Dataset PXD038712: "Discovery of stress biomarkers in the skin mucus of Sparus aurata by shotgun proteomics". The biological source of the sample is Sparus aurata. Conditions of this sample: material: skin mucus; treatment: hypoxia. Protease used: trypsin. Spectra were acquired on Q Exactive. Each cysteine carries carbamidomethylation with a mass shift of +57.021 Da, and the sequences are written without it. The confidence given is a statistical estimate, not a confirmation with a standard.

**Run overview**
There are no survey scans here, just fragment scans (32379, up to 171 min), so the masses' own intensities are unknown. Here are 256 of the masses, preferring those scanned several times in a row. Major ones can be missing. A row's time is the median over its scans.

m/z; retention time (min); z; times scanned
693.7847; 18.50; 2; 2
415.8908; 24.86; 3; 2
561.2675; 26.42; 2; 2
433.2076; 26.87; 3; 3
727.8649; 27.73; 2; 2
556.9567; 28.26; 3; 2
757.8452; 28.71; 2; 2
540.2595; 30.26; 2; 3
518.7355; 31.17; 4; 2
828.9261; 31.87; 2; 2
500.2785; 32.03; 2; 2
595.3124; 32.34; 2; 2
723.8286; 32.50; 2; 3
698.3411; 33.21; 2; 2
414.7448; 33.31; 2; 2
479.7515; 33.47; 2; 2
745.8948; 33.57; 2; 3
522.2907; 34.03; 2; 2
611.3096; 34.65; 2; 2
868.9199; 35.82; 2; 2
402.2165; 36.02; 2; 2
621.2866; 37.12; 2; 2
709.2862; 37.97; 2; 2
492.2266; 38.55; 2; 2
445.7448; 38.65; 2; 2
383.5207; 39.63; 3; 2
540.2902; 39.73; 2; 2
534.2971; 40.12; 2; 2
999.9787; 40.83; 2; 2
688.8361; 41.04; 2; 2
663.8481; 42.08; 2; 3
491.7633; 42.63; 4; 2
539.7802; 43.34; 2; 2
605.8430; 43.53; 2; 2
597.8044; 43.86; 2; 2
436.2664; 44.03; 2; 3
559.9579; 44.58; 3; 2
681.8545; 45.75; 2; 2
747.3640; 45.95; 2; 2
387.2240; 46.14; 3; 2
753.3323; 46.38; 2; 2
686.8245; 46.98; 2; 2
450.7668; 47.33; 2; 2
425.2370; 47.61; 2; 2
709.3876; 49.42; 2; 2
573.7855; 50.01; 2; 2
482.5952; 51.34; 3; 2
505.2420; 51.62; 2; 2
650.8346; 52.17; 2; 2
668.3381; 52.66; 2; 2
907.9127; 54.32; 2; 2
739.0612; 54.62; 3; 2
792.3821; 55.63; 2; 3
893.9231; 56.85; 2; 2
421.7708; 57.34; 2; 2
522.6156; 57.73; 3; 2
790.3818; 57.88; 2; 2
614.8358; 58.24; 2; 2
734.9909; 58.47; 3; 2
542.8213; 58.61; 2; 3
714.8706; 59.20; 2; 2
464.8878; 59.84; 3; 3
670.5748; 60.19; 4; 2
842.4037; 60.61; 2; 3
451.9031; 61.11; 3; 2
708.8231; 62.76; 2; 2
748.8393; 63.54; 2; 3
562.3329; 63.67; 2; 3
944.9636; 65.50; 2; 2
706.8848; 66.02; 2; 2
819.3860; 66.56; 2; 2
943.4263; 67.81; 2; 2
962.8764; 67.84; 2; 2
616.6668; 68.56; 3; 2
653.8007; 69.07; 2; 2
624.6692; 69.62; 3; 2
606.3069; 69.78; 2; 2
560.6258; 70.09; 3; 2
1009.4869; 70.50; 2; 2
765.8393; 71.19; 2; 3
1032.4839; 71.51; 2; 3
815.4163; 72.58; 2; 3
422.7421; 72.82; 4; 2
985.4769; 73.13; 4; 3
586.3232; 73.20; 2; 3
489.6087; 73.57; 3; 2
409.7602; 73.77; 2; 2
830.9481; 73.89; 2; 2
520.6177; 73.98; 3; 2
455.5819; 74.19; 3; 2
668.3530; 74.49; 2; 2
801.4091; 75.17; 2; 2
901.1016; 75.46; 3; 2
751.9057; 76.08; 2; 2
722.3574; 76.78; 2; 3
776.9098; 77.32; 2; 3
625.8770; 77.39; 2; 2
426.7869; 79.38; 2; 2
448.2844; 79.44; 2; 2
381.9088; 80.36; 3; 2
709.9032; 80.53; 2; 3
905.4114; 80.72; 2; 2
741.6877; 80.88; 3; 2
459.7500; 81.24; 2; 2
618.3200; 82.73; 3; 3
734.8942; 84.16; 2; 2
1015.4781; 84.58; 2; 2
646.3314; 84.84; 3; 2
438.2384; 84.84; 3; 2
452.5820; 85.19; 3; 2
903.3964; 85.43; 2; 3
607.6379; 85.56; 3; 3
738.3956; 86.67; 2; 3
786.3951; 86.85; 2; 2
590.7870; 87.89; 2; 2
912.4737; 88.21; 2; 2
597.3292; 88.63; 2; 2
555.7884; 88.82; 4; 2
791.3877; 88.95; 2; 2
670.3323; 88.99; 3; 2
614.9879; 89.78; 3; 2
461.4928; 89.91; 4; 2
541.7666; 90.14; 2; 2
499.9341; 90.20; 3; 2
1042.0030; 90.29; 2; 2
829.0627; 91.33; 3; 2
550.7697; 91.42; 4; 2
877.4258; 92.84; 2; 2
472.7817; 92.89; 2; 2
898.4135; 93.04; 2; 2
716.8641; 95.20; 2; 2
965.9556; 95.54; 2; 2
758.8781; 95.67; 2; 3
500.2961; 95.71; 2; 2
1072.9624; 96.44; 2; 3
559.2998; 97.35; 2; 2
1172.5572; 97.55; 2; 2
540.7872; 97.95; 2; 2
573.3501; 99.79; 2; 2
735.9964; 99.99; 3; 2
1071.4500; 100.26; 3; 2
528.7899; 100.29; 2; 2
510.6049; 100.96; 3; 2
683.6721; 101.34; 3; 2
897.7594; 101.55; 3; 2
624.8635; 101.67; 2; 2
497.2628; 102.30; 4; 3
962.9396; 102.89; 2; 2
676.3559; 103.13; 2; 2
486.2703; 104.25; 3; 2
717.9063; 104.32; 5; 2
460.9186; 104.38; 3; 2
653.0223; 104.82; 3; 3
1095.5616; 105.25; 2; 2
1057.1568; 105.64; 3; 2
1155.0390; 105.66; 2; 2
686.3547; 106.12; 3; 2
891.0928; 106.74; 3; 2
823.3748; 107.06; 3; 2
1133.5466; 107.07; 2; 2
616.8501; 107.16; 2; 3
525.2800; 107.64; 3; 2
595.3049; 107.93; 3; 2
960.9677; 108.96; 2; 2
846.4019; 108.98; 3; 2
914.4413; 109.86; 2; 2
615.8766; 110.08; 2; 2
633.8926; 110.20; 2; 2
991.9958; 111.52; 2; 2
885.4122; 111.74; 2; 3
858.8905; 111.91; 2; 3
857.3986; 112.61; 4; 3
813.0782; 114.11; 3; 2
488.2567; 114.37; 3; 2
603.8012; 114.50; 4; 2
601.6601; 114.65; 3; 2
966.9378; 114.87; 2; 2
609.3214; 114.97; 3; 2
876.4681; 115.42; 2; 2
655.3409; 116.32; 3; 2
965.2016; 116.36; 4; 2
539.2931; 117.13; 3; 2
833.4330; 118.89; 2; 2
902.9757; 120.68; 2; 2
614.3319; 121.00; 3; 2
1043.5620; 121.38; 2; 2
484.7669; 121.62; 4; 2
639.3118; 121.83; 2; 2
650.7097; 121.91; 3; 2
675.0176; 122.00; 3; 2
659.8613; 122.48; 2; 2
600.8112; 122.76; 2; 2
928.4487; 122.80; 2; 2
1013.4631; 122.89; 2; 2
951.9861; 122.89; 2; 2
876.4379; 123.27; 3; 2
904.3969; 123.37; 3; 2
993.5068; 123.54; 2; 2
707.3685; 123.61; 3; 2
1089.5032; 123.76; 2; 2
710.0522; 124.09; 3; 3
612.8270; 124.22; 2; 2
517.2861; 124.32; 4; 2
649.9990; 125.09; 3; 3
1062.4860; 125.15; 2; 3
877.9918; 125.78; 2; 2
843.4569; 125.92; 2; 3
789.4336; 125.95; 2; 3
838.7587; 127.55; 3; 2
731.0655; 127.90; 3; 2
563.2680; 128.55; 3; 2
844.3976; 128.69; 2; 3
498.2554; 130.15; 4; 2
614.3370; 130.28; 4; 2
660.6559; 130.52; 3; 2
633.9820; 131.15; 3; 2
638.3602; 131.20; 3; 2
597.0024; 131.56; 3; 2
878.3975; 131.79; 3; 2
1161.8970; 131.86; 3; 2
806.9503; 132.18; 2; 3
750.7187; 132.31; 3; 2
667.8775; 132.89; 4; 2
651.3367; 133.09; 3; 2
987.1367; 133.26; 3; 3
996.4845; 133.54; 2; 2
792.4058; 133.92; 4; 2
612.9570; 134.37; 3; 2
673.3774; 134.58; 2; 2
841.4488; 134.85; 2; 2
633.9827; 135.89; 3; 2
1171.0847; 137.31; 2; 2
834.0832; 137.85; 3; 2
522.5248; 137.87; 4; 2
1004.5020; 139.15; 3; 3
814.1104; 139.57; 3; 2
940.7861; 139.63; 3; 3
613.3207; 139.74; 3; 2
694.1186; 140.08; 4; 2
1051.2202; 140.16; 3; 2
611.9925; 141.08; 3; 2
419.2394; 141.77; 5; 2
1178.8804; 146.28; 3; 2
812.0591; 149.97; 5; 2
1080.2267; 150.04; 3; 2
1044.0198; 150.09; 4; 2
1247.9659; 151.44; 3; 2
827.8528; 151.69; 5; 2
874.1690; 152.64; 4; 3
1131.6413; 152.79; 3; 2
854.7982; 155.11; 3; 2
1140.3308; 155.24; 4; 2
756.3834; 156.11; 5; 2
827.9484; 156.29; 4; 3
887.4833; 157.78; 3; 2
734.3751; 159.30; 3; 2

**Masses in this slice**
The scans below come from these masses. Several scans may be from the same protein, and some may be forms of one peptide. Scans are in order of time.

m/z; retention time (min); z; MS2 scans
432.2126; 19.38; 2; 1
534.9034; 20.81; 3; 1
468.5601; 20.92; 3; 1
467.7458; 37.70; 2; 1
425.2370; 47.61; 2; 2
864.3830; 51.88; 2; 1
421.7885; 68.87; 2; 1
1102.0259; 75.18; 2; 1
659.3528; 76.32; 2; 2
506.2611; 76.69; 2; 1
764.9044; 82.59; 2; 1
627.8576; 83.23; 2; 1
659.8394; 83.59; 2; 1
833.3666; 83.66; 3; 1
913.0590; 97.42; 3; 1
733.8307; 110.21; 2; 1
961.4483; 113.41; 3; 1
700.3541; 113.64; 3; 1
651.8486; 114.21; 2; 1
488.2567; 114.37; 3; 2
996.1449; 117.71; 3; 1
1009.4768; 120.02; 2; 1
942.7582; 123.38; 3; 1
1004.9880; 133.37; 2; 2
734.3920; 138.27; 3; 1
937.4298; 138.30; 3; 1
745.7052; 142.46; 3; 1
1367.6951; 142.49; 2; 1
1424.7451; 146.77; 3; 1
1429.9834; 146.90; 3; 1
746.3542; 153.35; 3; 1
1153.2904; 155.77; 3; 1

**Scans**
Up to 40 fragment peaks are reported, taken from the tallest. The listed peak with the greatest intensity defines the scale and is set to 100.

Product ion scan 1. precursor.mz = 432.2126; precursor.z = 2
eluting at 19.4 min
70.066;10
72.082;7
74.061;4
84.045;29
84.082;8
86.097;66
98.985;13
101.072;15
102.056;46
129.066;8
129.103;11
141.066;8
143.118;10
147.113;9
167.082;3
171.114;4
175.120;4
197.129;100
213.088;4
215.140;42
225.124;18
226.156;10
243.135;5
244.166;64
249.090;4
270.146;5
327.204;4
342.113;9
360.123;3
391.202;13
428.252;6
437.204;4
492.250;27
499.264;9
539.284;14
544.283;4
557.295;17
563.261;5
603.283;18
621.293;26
Peaks accounted for: 147.113 (y1 +K), 244.166 (y2 +P), 391.202 (y3 +M(+15.99)), 492.250 (y4 +T), 621.293 (y5 +E), 243.135 (b2 +EL), 129.103 (y1-H2O), 226.156 (y2-H2O), 327.204 (y3-CH4SO), 428.252 (y4-CH4SO), 557.295 (y5-CH4SO), 603.283 (y5-H2O), 225.124 (b2-H2O), 102.056 (a1), 215.140 (a2), 249.090 (int TM(+15.99)), 70.066 (immonium P), 74.061 (immonium T), 84.045 (immonium E-H2O), 84.082 (immonium K-NH3), 86.097 (immonium L/I)
Possible peptides:
- ELETM(+15.99)PK	almost certain

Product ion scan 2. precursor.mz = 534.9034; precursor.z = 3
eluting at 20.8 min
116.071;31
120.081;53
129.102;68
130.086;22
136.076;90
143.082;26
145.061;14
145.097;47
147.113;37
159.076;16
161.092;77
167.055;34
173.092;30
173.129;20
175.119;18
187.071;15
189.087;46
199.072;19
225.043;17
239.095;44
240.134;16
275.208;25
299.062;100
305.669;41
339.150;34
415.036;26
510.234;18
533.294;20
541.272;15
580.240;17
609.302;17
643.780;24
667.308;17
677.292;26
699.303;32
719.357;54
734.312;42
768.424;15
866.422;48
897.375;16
Peaks accounted for: 147.113 (y1 +K), 275.208 (y2 +K), 533.294 (y4 +EE), 719.357 (y6 +GE), 866.422 (y7 +F), 643.780 (y11 2+), 189.087 (b2 +TS), 129.102 (y1-H2O), 130.086 (y1-NH3), 699.303 (y12-NH3 2+), 161.092 (a2), 120.081 (immonium F)
Possible peptides:
- TSQGSEM(+15.99)FGEEEKK	almost certain

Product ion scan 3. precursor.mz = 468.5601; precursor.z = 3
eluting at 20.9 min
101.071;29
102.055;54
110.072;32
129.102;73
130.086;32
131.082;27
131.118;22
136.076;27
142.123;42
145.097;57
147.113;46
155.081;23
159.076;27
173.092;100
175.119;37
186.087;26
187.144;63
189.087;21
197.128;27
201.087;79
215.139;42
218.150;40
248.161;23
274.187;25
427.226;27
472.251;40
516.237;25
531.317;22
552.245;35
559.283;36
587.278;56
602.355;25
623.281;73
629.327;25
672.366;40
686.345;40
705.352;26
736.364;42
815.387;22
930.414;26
Peaks accounted for: 147.113 (y1 +K), 248.161 (y2 +T), 472.251 (y4 +SH), 587.278 (y5 +D), 686.345 (y6 +V), 815.387 (y7 +E), 930.414 (y8 +D), 516.237 (y9 2+ +T), 215.139 (b2 +LT), 129.102 (y1-H2O), 130.086 (y1-NH3), 197.128 (b2-H2O), 187.144 (a2), 102.055 (immonium E), 110.072 (immonium H)
Possible peptides:
- LTASTDEVDSHTK	almost certain

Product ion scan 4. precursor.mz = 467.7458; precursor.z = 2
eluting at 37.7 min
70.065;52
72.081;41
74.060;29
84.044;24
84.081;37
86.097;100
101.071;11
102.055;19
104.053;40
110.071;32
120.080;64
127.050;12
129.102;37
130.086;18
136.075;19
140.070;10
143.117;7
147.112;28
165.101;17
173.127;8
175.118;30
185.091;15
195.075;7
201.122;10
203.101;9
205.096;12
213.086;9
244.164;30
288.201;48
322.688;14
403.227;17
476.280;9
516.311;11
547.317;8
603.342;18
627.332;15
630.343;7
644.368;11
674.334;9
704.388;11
Peaks accounted for: 175.118 (y1 +R), 288.201 (y2 +L), 403.227 (y3 +D), 516.311 (y4 +L), 603.342 (y5 +S), 704.388 (y6 +T), 213.086 (b2-H2O), 102.055 (a1), 203.101 (a2), 74.060 (immonium T), 84.044 (immonium E-H2O), 86.097 (immonium L/I)
Possible peptides:
- ETTSLDLR	almost certain

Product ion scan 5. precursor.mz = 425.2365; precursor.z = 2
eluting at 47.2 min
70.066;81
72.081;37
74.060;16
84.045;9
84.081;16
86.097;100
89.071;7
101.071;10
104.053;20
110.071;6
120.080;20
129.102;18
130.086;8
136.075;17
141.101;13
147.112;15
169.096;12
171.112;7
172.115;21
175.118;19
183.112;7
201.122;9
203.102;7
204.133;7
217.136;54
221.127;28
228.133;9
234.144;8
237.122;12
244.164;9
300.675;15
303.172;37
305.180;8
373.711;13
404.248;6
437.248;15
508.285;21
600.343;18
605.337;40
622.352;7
Peaks accounted for: 175.118 (y1 +R), 437.248 (y3 +YV), 508.285 (y4 +A), 605.337 (y5 +P), 303.172 (y5 2+), 217.136 (a2), 141.101 (int PA-CO), 169.096 (int PA), 70.066 (immonium P), 72.081 (immonium V), 86.097 (immonium L/I), 104.053 (immonium M), 136.075 (immonium Y)
Possible peptides:
- MLPAYVR	more likely than not

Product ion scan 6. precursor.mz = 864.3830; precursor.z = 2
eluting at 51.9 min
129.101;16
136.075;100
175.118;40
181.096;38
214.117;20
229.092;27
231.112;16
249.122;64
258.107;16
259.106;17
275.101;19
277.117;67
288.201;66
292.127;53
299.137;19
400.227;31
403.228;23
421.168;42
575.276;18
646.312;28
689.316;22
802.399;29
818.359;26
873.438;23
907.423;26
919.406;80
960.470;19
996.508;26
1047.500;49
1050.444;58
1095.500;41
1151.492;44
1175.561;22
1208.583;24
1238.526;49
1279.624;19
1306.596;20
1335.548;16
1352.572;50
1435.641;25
Peaks accounted for: 175.118 (y1 +R), 689.316 (y5), 818.359 (y6 +E), 919.406 (y7 +T), 1050.444 (y8 +M), 1151.492 (y9 +T), 1238.526 (y10 +S), 1352.572 (y11 +N), 277.117 (b2 +EF), 1335.548 (y11-NH3), 259.106 (b2-H2O), 249.122 (a2)
Possible peptides:
- EFVNSTMTEEEQQR	almost certain
Looks chimeric with: YQEMQSSAGVAGDDLR, 2+, precursor 863.89. Ions: 288.201 (y2), 292.127 (b2), 403.228 (y3), 421.168 (b3), 575.276 (y5), 646.312 (y6), 802.399 (y8), 873.438 (y9), 960.470 (y10), 1047.500 (y11), 1175.561 (y12), 1306.596 (y13), 1435.641 (y14)

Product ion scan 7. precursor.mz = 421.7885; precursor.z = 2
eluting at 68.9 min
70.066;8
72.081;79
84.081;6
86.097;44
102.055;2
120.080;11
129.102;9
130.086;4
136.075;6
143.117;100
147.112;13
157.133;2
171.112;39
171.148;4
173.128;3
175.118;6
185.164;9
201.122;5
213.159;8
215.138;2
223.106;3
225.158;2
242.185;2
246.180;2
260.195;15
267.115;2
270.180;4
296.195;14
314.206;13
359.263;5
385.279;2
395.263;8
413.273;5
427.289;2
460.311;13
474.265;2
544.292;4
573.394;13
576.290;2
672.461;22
Peaks accounted for: 147.112 (y1 +K), 260.195 (y2 +L), 359.263 (y3 +V), 460.311 (y4 +T), 573.394 (y5 +L), 672.461 (y6 +V), 171.112 (b2 +AV), 270.180 (b3 +V), 129.102 (y1-H2O), 130.086 (y1-NH3), 143.117 (a2), 242.185 (a3), 413.273 (precursor-NH3 2+), 173.128 (int TV-CO), 185.164 (int VL-CO), 201.122 (int TV), 213.159 (int VL), 215.138 (int LT), 296.195 (int VLT-H2O), 314.206 (int VLT), 427.289 (int LTVL), 72.081 (immonium V), 84.081 (immonium K-NH3), 86.097 (immonium L/I)
Possible peptides:
- AVVLTVLK	almost certain

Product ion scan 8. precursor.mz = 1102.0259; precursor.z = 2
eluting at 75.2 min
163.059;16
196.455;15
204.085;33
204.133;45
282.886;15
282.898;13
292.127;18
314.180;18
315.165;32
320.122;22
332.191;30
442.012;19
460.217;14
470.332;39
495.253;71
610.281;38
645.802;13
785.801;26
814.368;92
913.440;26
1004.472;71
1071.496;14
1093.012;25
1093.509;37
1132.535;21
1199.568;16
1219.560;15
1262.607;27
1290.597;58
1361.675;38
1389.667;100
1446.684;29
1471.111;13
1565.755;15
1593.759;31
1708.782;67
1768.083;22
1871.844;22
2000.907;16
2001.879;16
Peaks accounted for: 204.133 (y2 +GK), 332.191 (y3 +Q), 495.253 (y4 +Y), 610.281 (y5 +D), 814.368 (y7 +GF), 913.440 (y8 +V), 1071.496 (y10 +SA), 1199.568 (y11 +Q), 1004.472 (b9), 1132.535 (b10 +Q), 1219.560 (b11 +S), 1290.597 (b12 +A), 645.802 (b12 2+), 1389.667 (b13 +V), 1446.684 (b14 +G), 1593.759 (b15 +F), 1708.782 (b16 +D), 1871.844 (b17 +Y), 314.180 (y3-H2O), 315.165 (y3-NH3), 1262.607 (a12), 1361.675 (a13), 1565.755 (a15), 1093.012 (precursor-H2O 2+), 1093.509 (precursor-NH3 2+), 292.127 (int YQ), 320.122 (int GFD)
Possible peptides:
- YGVQADRVDQSAVGFDYQGK	almost certain

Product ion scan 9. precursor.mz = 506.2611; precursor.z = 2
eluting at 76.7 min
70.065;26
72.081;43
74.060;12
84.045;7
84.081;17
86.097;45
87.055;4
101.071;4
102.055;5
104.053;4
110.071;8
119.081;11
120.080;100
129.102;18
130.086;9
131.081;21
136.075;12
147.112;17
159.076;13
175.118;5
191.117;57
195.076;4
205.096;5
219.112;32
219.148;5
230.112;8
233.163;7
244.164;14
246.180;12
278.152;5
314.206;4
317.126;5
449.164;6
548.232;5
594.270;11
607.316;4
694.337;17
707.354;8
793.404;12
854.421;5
Peaks accounted for: 147.112 (y1 +K), 246.180 (y2 +V), 694.337 (y6), 793.404 (y7 +V), 219.112 (b2 +AF), 129.102 (y1-H2O), 130.086 (y1-NH3), 191.117 (a2), 205.096 (int GF), 449.164 (int GFED), 72.081 (immonium V), 84.045 (immonium E-H2O), 84.081 (immonium K-NH3), 102.055 (immonium E), 120.080 (immonium F)
Possible peptides:
- AFVGFEDVK	almost certain

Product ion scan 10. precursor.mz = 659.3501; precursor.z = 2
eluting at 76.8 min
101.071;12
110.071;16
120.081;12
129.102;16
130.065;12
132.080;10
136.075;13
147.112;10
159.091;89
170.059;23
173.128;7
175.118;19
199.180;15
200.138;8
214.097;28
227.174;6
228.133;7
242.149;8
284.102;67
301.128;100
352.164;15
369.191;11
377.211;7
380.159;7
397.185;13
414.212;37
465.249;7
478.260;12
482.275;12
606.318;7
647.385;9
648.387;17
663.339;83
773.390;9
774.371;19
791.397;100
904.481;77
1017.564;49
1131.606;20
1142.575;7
Peaks accounted for: 175.118 (y1 +R), 377.211 (y3 +TT), 478.260 (y4 +T), 606.318 (y5 +Q), 663.339 (y6 +G), 791.397 (y7 +Q), 904.481 (y8 +L), 1017.564 (y9 +L), 1131.606 (y10 +N), 301.128 (b2 +WN), 414.212 (b3 +L), 773.390 (y7-H2O), 774.371 (y7-NH3), 284.102 (b2-NH3), 397.185 (b3-NH3), 199.180 (int LL-CO), 200.138 (int NL-CO), 227.174 (int LL), 228.133 (int NL), 242.149 (int LQ), 101.071 (immonium Q), 159.091 (immonium W)
Possible peptides:
- WNLLQGQTTTR	almost certain

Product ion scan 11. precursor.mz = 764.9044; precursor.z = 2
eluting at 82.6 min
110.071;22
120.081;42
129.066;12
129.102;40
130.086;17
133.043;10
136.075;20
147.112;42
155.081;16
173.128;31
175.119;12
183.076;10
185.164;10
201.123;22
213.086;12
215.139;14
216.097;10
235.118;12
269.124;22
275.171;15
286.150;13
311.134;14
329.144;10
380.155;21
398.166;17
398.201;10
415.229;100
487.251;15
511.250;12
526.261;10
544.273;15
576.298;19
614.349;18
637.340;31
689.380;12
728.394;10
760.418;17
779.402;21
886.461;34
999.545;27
Peaks accounted for: 147.112 (y1 +K), 415.229 (y4 +PGN), 544.273 (y5 +E), 728.394 (y7 +AI), 886.461 (y9 +SA), 999.545 (y10 +I), 329.144 (b3 +EAQ), 129.102 (y1-H2O), 130.086 (y1-NH3), 398.201 (y4-NH3), 526.261 (y5-H2O), 183.076 (b2-H2O), 311.134 (b3-H2O), 398.166 (b4-H2O), 511.250 (b5-H2O), 155.081 (int PG), 173.128 (int SL-CO), 201.123 (int SL), 216.097 (int QS), 269.124 (int PGN)
Possible peptides:
- EAQSLISAAIEPGNK via the M+1 peak	almost certain

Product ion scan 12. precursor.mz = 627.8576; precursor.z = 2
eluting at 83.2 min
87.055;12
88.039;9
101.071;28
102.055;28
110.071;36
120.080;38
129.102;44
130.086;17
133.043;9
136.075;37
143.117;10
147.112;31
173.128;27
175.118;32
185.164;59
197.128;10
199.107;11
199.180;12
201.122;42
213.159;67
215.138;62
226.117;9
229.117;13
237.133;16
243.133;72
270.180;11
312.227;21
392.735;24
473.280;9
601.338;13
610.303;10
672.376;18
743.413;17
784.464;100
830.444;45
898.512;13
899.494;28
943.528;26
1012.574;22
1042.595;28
Peaks accounted for: 175.118 (y1 +R), 473.280 (y4 +QAV), 784.464 (y7 +PTI), 392.735 (y7 2+), 899.494 (y8 +D), 1012.574 (y9 +I), 243.133 (b2 +LE), 215.138 (a2), 88.039 (immonium D), 101.071 (immonium Q), 102.055 (immonium E)
Possible peptides:
- LEIDPTIQAVR	almost certain

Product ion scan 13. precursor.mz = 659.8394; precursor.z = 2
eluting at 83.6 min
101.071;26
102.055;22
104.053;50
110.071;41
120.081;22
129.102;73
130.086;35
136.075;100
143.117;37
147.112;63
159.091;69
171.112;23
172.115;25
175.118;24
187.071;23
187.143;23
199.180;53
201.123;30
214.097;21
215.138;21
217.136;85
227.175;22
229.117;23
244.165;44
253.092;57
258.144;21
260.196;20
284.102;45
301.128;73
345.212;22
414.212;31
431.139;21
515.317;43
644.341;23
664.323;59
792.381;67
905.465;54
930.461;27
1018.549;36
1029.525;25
Against scan 10, the neutral mass is about 0.98 Da heavier. Recurring here: that scan's b2, b3 and y1. Moved by the same mass: scan 10's y6 to 664.323, y7 to 792.381, y8 to 905.465, y9 to 1018.549.
Peaks accounted for: 175.118 (y1 +R), 664.323 (y6), 792.381 (y7 +Q), 905.465 (y8 +L), 1018.549 (y9 +L), 301.128 (b2 +WN), 414.212 (b3 +L), 284.102 (b2-NH3), 101.071 (immonium Q), 159.091 (immonium W)
Possible peptides:
- WNLLQGQ(+0.98)TTTR	highly likely

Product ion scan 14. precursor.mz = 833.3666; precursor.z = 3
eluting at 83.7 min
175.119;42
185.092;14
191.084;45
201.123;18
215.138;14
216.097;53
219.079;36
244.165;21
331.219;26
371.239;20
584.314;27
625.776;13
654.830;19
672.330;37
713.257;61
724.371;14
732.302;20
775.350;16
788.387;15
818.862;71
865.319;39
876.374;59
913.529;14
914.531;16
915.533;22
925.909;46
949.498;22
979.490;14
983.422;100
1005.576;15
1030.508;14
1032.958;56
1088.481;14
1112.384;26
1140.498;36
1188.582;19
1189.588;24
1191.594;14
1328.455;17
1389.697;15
Peaks accounted for: 175.119 (y1 +R), 331.219 (y2 +R), 625.776 (y10 2+), 775.350 (y13 2+ +GIE), 818.862 (y14 2+ +S), 876.374 (y15 2+ +D), 925.909 (y16 2+ +V), 983.422 (y17 2+ +D), 1032.958 (y18 2+ +V), 1140.498 (y20 2+ +SQ), 219.079 (b2 +SM), 1088.481 (y19-NH3 2+), 191.084 (a2), 216.097 (int SQ)
Possible peptides:
- SMSQVDVDSGIENMEVEDSDRR	highly likely

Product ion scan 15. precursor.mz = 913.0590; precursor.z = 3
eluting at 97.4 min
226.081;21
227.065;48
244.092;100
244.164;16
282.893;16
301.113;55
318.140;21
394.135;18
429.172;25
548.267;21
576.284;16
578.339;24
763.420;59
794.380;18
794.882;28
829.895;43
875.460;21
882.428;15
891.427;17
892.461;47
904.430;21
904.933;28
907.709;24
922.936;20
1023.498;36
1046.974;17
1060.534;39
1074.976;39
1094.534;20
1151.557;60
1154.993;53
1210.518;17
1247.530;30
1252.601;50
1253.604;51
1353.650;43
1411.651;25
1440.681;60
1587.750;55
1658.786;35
Peaks accounted for: 578.339 (y4), 763.420 (y6 +GQ), 892.461 (y7 +E), 1023.498 (y8 +M), 1094.534 (y9 +A), 1151.557 (y10 +G), 576.284 (y10 2+), 1252.601 (y11 +T), 1353.650 (y12 +T), 1440.681 (y13 +S), 1587.750 (y14 +F), 794.380 (y14 2+), 1658.786 (y15 +A), 829.895 (y15 2+), 922.936 (y16 2+ +W), 1074.976 (y19 2+ +GSC), 1154.993 (y20 2+ +C), 1247.530 (y22 2+ +GQ), 244.092 (b2 +DQ), 301.113 (b3 +G), 429.172 (b4 +Q), 1210.518 (y21-NH3 2+), 226.081 (b2-H2O), 227.065 (b2-NH3), 794.882 (y14 2+ isotope), 1253.604 (y11 isotope)
Possible peptides:
- DQGQCGSCWAFSTTGAMEGQQFRK	almost certain

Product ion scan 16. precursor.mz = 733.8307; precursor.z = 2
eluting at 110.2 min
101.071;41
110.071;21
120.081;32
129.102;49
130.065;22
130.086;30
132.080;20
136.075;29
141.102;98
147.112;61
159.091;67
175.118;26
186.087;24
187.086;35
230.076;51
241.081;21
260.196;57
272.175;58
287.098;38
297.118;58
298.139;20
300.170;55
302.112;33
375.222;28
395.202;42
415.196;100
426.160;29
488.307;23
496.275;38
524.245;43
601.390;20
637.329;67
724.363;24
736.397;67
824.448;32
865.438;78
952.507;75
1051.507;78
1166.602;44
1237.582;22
Peaks accounted for: nothing assigned
Possible peptides: no reliable match
Several fragments fit a peptide of similar m/z: LWDVGAGTAVTTFK, 2+, precursor 733.39. Ions: 147.112 (y1), 300.170 (b2), 415.196 (b3), 496.275 (y4), 824.448 (y8), 952.507 (y10), 1166.602 (y12)

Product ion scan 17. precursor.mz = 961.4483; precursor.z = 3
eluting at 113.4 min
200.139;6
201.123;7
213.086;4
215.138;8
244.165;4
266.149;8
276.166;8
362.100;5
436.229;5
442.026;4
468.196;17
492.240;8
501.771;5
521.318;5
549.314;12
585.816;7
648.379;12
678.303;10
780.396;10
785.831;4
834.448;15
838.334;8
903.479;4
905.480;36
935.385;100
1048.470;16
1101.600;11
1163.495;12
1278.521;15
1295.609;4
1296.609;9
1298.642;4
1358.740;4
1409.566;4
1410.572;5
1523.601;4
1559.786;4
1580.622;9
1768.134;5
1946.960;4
Peaks accounted for: nothing assigned
Possible peptides: no confident match

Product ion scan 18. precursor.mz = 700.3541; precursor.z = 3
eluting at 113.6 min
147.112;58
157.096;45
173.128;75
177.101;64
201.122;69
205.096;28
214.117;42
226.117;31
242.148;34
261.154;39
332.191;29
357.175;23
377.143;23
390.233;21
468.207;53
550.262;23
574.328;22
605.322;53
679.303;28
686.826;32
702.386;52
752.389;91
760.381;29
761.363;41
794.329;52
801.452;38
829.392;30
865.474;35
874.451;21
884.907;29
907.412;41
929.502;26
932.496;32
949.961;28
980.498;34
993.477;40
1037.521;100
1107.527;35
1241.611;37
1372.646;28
Peaks accounted for: 147.112 (y1 +K), 261.154 (y2 +N), 332.191 (y3 +A), 550.262 (y5 +SM), 679.303 (y6 +E), 794.329 (y7 +D), 907.412 (y8 +I), 1107.527 (y10 +SI), 1372.646 (y12 +HQ), 686.826 (y12 2+), 829.392 (y15 2+ +DAV), 949.961 (y17 2+ +LQ), 993.477 (y18 2+ +S), 201.122 (b2 +LS), 884.907 (y16-NH3 2+), 173.128 (a2), 357.175 (int LQD)
Possible peptides:
- LSLQDAVHQSIIDESMANK	almost certain

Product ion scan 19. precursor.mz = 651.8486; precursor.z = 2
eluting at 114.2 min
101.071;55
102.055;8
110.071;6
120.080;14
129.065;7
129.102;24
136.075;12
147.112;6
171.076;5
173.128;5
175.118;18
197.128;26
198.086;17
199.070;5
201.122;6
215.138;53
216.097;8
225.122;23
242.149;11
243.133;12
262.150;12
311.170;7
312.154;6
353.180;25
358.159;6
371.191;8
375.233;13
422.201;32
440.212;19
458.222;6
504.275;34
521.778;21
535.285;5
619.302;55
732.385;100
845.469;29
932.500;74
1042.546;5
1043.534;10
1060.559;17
Peaks accounted for: 175.118 (y1 +R), 262.150 (y2 +S), 375.233 (y3 +I), 504.275 (y4 +E), 619.302 (y5 +D), 732.385 (y6 +I), 845.469 (y7 +I), 932.500 (y8 +S), 1060.559 (y9 +Q), 243.133 (b2 +EL), 371.191 (b3 +Q), 458.222 (b4 +S), 1042.546 (y9-H2O), 1043.534 (y9-NH3), 521.778 (y9-H2O 2+), 225.122 (b2-H2O), 353.180 (b3-H2O), 440.212 (b4-H2O), 102.055 (a1), 215.138 (a2), 173.128 (int SI-CO), 198.086 (int QS-H2O), 201.122 (int SI), 216.097 (int QS), 242.149 (int LQ), 358.159 (int IDE), 101.071 (immonium Q)
Possible peptides:
- ELQSIIDEISR	almost certain

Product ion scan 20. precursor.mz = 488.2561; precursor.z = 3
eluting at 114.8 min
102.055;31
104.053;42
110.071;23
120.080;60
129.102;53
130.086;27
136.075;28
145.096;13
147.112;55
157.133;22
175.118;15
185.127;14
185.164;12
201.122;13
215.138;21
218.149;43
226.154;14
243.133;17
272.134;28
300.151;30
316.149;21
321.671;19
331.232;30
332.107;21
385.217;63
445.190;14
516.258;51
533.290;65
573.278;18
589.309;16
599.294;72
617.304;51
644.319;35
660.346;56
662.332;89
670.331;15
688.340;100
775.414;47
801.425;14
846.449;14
Peaks accounted for: 147.112 (y1 +K), 218.149 (y2 +A), 331.232 (y3 +L), 533.290 (y5 +SD), 662.332 (y6 +E), 775.414 (y7 +L), 846.449 (y8 +A), 272.134 (b2 +RD), 385.217 (b3 +L), 516.258 (b4 +M), 617.304 (b5 +T), 688.340 (b6 +A), 801.425 (b7 +L), 129.102 (y1-H2O), 130.086 (y1-NH3), 201.122 (y2-NH3), 644.319 (y6-H2O), 599.294 (b5-H2O), 300.151 (b5-H2O 2+), 670.331 (b6-H2O), 589.309 (a5), 660.346 (a6), 157.133 (int AL-CO), 185.127 (int AL), 215.138 (int LE-CO), 243.133 (int LE), 316.149 (int SDL), 332.107 (int ESD), 445.190 (int LESD), 102.055 (immonium E), 104.053 (immonium M)
Possible peptides:
- RDLMTALESDLAK	almost certain

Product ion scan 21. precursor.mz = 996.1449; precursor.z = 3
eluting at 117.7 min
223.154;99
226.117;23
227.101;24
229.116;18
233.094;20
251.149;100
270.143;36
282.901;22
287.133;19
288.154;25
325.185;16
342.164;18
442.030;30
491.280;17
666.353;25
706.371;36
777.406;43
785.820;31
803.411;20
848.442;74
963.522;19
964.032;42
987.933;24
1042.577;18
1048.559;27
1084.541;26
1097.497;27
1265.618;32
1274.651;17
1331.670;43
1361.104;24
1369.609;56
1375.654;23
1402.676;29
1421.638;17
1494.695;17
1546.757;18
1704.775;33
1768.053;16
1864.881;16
Peaks accounted for: 491.280 (y5), 706.371 (y7 +SQ), 777.406 (y8 +A), 848.442 (y9 +A), 1048.559 (y11 +SL), 1274.651 (y13 +PE), 1331.670 (y14 +G), 1546.757 (y16 +SQ), 288.154 (b3 +STV), 270.143 (b3-H2O), 1421.638 (b13-H2O), 287.133 (int ASQ)
Possible peptides:
- STVMTPMFVETQSSQGPESLAASQSGSIK via the M+1 peak	highly likely

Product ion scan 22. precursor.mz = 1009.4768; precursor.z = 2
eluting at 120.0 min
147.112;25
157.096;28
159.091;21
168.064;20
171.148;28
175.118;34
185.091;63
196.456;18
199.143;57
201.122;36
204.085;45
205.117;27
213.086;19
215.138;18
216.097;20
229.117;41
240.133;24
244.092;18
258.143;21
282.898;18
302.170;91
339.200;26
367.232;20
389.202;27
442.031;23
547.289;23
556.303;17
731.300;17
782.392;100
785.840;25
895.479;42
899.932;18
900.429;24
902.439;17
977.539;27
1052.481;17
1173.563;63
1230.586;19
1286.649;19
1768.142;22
Peaks accounted for: 175.118 (y1 +R), 556.303 (y4 +HLM), 782.392 (y6 +PE), 895.479 (y7 +I), 1173.563 (y9 +YD), 1286.649 (y10 +I), 229.117 (b2 +VE), 731.300 (b6), 201.122 (a2)
Possible peptides:
- VEMENQIYDIPEHLMR via the M+1 peak	highly likely

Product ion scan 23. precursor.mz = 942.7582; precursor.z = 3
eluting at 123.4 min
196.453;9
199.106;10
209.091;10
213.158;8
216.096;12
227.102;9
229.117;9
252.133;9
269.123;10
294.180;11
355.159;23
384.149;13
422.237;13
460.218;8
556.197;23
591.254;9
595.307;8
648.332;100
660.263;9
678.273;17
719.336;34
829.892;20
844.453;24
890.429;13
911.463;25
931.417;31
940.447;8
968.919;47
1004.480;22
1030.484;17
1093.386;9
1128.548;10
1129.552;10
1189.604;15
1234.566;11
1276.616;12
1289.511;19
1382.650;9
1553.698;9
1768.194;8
Peaks accounted for: 294.180 (y2 +FK), 422.237 (y3 +Q), 648.332 (y5 +PE), 844.453 (y7 +PV), 1004.480 (y8 +C), 1234.566 (y10 +TE), 1553.698 (y13 +GDF), 968.919 (y17 2+), 678.273 (b6), 890.429 (b8 +LV), 660.263 (b6-H2O), 199.106 (int PE-CO), 209.091 (int PE-H2O), 213.158 (int LV), 227.102 (int PE), 269.123 (int PGN), 355.159 (int PEQ), 384.149 (int PGND), 556.197 (int PGNDGD)
Possible peptides:
- SSEM(+15.99)NILVPGNDGDFTECPVPEQFK	highly likely

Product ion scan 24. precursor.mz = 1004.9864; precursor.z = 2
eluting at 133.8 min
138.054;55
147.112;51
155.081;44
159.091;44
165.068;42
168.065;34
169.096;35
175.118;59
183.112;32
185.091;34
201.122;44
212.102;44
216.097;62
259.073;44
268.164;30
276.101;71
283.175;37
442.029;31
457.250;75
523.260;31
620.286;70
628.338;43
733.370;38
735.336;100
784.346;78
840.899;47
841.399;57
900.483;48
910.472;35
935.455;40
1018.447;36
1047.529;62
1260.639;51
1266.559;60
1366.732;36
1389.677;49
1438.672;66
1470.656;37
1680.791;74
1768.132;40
Peaks accounted for: 175.118 (y1 +R), 784.346 (y6), 1018.447 (y8 +SF), 1266.559 (y10 +TF), 1470.656 (y12 +GF), 1680.791 (y14 +PL), 840.899 (y14 2+), 216.097 (b3 +GAS), 268.164 (int PLG), 841.399 (y14 2+ isotope)
Possible peptides:
- GASLPLGFTFSFPCHQSR	highly likely

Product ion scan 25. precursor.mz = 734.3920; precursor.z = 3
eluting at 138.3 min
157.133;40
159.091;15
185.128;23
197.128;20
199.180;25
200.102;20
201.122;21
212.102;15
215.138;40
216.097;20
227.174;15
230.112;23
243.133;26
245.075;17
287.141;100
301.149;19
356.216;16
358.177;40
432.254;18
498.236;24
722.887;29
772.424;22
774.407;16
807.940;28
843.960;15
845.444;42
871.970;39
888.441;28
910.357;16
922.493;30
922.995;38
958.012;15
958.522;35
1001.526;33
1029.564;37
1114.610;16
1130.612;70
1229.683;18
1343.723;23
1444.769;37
Peaks accounted for: 432.254 (y3 +REK), 774.407 (y6 +QVD), 845.444 (y7 +A), 958.522 (y8 +L), 1029.564 (y9 +A), 1130.612 (y10 +T), 1229.683 (y11 +V), 1343.723 (y12 +N), 1444.769 (y13 +T), 722.887 (y13 2+), 772.424 (y14 2+ +V), 807.940 (y15 2+ +A), 871.970 (y17 2+ +GA), 922.493 (y18 2+ +T), 958.012 (y19 2+ +A), 287.141 (b2 +(+42.01)-ML), 358.177 (b3 +A), 498.236 (b5-H2O), 157.133 (int LA-CO), 185.128 (int LA), 200.102 (int AQ), 201.122 (int VT), 212.102 (int ATG-H2O), 216.097 (int TN), 230.112 (int ATG), 301.149 (int ATGA), 922.995 (y18 2+ isotope)
Possible peptides:
- (+42.01)-MLATGAAVTNVTALAQVDREK	almost certain

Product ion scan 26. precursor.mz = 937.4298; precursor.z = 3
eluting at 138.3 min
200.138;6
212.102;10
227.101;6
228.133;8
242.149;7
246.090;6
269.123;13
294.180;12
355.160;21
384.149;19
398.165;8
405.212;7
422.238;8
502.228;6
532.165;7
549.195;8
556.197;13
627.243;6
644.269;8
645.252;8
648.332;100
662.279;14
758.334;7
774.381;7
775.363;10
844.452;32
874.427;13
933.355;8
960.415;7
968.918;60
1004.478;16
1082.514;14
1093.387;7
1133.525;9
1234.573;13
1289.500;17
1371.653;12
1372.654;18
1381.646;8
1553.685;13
Against scan 23, this peptide measures about 15.99 Da lighter. The peaks in common include that scan's y2, y3, y5, y7, y8, y10, y13 and y17 2+. Shifted by that mass: scan 23's b6 to 662.279, b8 to 874.427.
Peaks accounted for: 294.180 (y2 +FK), 422.238 (y3 +Q), 648.332 (y5 +PE), 844.452 (y7 +PV), 1004.478 (y8 +C), 1133.525 (y9 +E), 1234.573 (y10 +T), 1381.646 (y11 +F), 1553.685 (y13 +GD), 968.918 (y17 2+), 549.195 (b5), 662.279 (b6 +I), 775.363 (b7 +L), 874.427 (b8 +V), 405.212 (y3-NH3), 532.165 (b5-NH3), 644.269 (b6-H2O), 645.252 (b6-NH3), 758.334 (b7-NH3), 200.138 (int NI-CO), 227.101 (int PE), 228.133 (int NI), 246.090 (int MN), 269.123 (int PGN), 355.160 (int PEQ), 384.149 (int PGND), 502.228 (int PEQF), 556.197 (int PGNDGD)
Possible peptides:
- SSEMNILVPGNDGDFTECPVPEQFK	almost certain

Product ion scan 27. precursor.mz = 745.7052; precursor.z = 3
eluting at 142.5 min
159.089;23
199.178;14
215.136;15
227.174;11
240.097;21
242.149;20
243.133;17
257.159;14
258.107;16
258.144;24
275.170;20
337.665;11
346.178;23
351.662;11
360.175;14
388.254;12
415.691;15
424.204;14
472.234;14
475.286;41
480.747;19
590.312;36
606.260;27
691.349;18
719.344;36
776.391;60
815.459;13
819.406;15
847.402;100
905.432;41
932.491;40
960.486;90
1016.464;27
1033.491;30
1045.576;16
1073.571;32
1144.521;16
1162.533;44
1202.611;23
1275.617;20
Peaks accounted for: 275.170 (y2 +QK), 388.254 (y3 +L), 475.286 (y4 +S), 590.312 (y5 +D), 776.391 (y6 +W), 905.432 (y7 +E), 1033.491 (y8 +Q), 1162.533 (y9 +E), 1275.617 (y10 +L), 606.260 (b5), 719.344 (b6 +L), 360.175 (b6 2+), 847.402 (b7 +Q), 424.204 (b7 2+), 960.486 (b8 +L), 480.747 (b8 2+), 1073.571 (b9 +L), 1202.611 (b10 +E), 257.159 (y2-H2O), 258.144 (y2-NH3), 1016.464 (y8-NH3), 1144.521 (y9-H2O), 351.662 (b6-NH3 2+), 415.691 (b7-NH3 2+), 472.234 (b8-NH3 2+), 691.349 (a6), 819.406 (a7), 932.491 (a8), 1045.576 (a9), 199.178 (int LL-CO), 215.136 (int LE-CO), 227.174 (int LL), 240.097 (int EQ-H2O), 242.149 (int LQ), 243.133 (int LE), 258.107 (int EQ), 159.089 (immonium W)
Possible peptides:
- GDRYNLQLLEQEWDSLQK	almost certain

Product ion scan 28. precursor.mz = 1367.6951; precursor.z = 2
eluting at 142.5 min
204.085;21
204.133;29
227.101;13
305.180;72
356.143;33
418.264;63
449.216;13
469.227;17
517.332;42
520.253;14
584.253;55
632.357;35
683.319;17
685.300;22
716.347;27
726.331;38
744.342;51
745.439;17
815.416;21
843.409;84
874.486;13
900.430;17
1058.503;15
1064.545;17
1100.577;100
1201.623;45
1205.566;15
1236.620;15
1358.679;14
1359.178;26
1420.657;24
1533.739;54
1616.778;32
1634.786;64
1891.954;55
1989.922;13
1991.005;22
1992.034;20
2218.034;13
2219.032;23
Peaks accounted for: 204.133 (y2 +GK), 305.180 (y3 +T), 418.264 (y4 +L), 517.332 (y5 +V), 632.357 (y6 +D), 745.439 (y7 +I), 874.486 (y8 +E), 1100.577 (y10 +PE), 1201.623 (y11 +T), 1891.954 (y18), 1991.005 (y19 +V), 1064.545 (y20 2+ +H), 1236.620 (y23 2+ +WAS), 449.216 (b3 +YVW), 520.253 (b4 +A), 744.342 (b6 +SH), 843.409 (b7 +V), 900.430 (b8 +G), 1058.503 (b10 +GT), 1205.566 (b11 +F), 1420.657 (b13 +TN), 1533.739 (b14 +I), 1634.786 (b15 +T), 1989.922 (b18 +PEE), 2218.034 (b20 +ID), 726.331 (b6-H2O), 1616.778 (b15-H2O), 716.347 (a6), 815.416 (a7), 1358.679 (precursor-H2O 2+), 1359.178 (precursor-NH3 2+), 227.101 (int PE), 356.143 (int PEE), 469.227 (int PEEI), 584.253 (int PEEID), 683.319 (int PEEIDV), 2219.032 (b20 isotope)
Possible peptides:
- YVWASHVGGTFTNITPEEIDVLTGK	almost certain

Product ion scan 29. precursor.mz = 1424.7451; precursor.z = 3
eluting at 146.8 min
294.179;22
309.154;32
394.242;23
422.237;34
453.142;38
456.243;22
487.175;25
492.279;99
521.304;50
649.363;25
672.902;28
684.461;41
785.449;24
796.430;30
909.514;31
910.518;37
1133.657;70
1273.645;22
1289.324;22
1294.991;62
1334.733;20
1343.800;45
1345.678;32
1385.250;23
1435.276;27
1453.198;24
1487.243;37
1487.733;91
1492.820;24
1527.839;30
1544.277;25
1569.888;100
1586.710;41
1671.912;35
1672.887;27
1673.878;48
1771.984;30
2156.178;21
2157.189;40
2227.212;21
Peaks accounted for: nothing assigned
Possible peptides: unknown

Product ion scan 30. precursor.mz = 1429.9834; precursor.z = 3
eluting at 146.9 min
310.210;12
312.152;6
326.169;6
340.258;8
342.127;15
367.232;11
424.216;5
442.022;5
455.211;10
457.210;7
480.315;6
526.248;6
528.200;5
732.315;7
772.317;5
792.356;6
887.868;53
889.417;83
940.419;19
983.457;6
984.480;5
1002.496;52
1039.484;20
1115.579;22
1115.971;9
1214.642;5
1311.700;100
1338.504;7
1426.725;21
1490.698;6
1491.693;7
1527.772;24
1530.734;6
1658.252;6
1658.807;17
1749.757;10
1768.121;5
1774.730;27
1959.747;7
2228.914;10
Peaks accounted for: 792.356 (y7), 889.417 (y8 +P), 1002.496 (y9 +L), 1115.579 (y10 +I), 1214.642 (y11 +V), 1311.700 (y12 +P), 1426.725 (y13 +D), 1527.772 (y14 +T), 1658.807 (y15 +M), 1530.734 (y27 2+), 1959.747 (b17), 984.480 (y9-H2O), 1658.252 (y30-H2O 2+), 528.200 (b5-H2O), 310.210 (int PVI), 312.152 (int DPV), 326.169 (int DPL), 342.127 (int PDE), 457.210 (int DPLM), 732.315 (int PDEFKD)
Possible peptides:
- NSQSEMDYSDAPDEFKDPLMDTLMTDPVILPSGNIMDR	highly likely

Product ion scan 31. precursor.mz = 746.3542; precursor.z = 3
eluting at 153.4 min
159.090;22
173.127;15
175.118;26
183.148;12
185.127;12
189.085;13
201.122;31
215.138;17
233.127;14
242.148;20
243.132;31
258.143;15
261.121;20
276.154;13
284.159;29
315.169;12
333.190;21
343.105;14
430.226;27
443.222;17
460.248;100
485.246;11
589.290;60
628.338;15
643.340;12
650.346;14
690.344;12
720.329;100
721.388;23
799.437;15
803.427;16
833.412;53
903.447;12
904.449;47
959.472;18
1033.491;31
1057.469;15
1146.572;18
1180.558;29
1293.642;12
Peaks accounted for: 276.154 (y2 +EK), 650.346 (y5 +NFL), 721.388 (y6 +A), 1180.558 (y10), 1293.642 (y11 +I), 903.447 (y15 2+), 258.143 (y2-H2O)
Possible peptides:
- GSGTELFDHIADCLANFLEK	highly likely
Looks chimeric with: TSIQPYISSILEALMEPTSR, 3+, precursor 746.06. Ions: 175.118 (y1), 189.085 (b2), 430.226 (b4), 460.248 (y4), 589.290 (y5), 690.344 (b6), 720.329 (y6), 803.427 (b7), 833.412 (y7), 904.449 (y8), 1033.491 (y9), 1146.572 (y10)

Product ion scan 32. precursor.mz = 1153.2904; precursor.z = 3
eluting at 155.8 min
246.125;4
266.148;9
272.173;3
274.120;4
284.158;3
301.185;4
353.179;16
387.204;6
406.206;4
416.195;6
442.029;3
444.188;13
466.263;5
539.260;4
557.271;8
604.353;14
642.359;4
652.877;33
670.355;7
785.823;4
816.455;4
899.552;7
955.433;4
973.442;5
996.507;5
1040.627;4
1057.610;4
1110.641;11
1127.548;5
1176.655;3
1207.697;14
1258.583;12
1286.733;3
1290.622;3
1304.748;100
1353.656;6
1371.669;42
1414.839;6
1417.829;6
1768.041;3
Peaks accounted for: 899.552 (y9), 1110.641 (y11 +PN), 1207.697 (y12 +P), 604.353 (y12 2+), 1304.748 (y13 +P), 652.877 (y13 2+), 1417.829 (y14 +I), 996.507 (b10), 1127.548 (b11 +M), 1258.583 (b12 +M), 1371.669 (b13 +I), 301.185 (y3-H2O), 1286.733 (y13-H2O), 1353.656 (b13-H2O), 272.173 (a2), 246.125 (int CL-CO), 266.148 (int PSV-H2O), 274.120 (int CL), 284.158 (int PSV), 387.204 (int CLL), 406.206 (int PPPN), 444.188 (int PSVC), 557.271 (int PSVCL), 670.355 (int PSVCLL)
Possible peptides:
- WLVTGPGGLDMMIPSVCLLIPPPNPLSIGLATK	highly likely

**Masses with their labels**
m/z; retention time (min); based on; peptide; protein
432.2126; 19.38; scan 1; ELETM(+15.99)PK; CTTN
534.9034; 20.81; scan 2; TSQGSEM(+15.99)FGEEEKK; DSP
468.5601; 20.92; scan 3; LTASTDEVDSHTK; PRKDC
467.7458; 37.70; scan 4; ETTSLDLR; DSP
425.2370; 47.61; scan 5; MLPAYVR (uncertain); hk2, if the peptide is right
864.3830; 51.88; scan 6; EFVNSTMTEEEQQR; PRKDC
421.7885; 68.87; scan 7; AVVLTVLK; OSGEP
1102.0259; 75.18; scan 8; YGVQADRVDQSAVGFDYQGK; CTTN
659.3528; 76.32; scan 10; WNLLQGQTTTR; Cytoskeletal type II keratin 8 (A0A1S6JYS2)
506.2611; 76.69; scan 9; AFVGFEDVK; DSP
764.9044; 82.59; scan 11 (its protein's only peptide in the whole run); EAQSLISAAIEPGNK via the M+1 peak; SRSF11 (rests on one peptide)
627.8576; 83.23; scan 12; LEIDPTIQAVR; Cytoskeletal type II keratin 8 (A0A1S6JYS2)
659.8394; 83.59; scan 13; WNLLQGQ(+0.98)TTTR; Cytoskeletal type II keratin 8 (A0A1S6JYS2)
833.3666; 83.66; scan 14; SMSQVDVDSGIENMEVEDSDRR; UBE4B
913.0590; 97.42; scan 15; DQGQCGSCWAFSTTGAMEGQQFRK; CTSL
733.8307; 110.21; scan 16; unknown; -
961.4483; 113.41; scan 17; unknown; -
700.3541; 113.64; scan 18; LSLQDAVHQSIIDESMANK; DSP
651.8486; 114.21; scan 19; ELQSIIDEISR; DSP
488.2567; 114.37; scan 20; RDLMTALESDLAK; DSP
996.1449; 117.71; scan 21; STVMTPMFVETQSSQGPESLAASQSGSIK via the M+1 peak; PRKDC
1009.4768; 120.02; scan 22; VEMENQIYDIPEHLMR via the M+1 peak; hk2
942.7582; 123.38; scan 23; SSEM(+15.99)NILVPGNDGDFTECPVPEQFK; CAP1
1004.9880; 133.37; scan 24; GASLPLGFTFSFPCHQSR; hk2
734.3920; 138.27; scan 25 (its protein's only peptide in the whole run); (+42.01)-MLATGAAVTNVTALAQVDREK; CNOT9 (rests on one peptide)
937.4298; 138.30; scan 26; SSEMNILVPGNDGDFTECPVPEQFK; CAP1
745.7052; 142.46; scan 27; GDRYNLQLLEQEWDSLQK; DSP
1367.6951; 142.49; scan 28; YVWASHVGGTFTNITPEEIDVLTGK; pfn2
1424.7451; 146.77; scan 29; unknown; -
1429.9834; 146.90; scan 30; NSQSEMDYSDAPDEFKDPLMDTLMTDPVILPSGNIMDR; UBE4B
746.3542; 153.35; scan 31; GSGTELFDHIADCLANFLEK; hk2
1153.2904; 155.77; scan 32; WLVTGPGGLDMMIPSVCLLIPPPNPLSIGLATK; DSP

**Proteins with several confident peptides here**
- Scans 1 and 8: 2 peptides of Cortactin (CTTN, A0A671XRS5). These scans cover residues 84-90 and 173-192 of its 528 residues.
- Scans 2, 4, 9, 18, 19, 20, 27 and 32: 8 peptides of Desmoplakin (DSP, A0A671Y523). These scans cover residues 242-259, 270-280, 494-526, 594-607, 803-810, 830-842, 2516-2534 and 2541-2549 of its 2715 residues.
- Scans 3, 6 and 21: 3 peptides of DNA-dependent protein kinase catalytic subunit (PRKDC, A0A671UDM0). These scans cover residues 2558-2586, 2659-2671 and 3750-3763 of its 4063 residues.
- Scans 10, 12 and 13: 2 peptides of Cytoskeletal type II keratin 8 (A0A1S6JYS2). These scans cover residues 108-118 and 153-163 of its 540 residues.
- Scans 14 and 30: 2 peptides of Ubiquitin conjugation factor E4 B (UBE4B, A0A671V0X1). These scans cover residues 127-148 and 1295-1332 of its 1380 residues.
- Scans 22, 24 and 31: 3 peptides of Hexokinase-2 (hk2, A0A671Y8X4). These scans cover residues 105-140 and 595-612 of its 920 residues. Scan 5 may belong here too.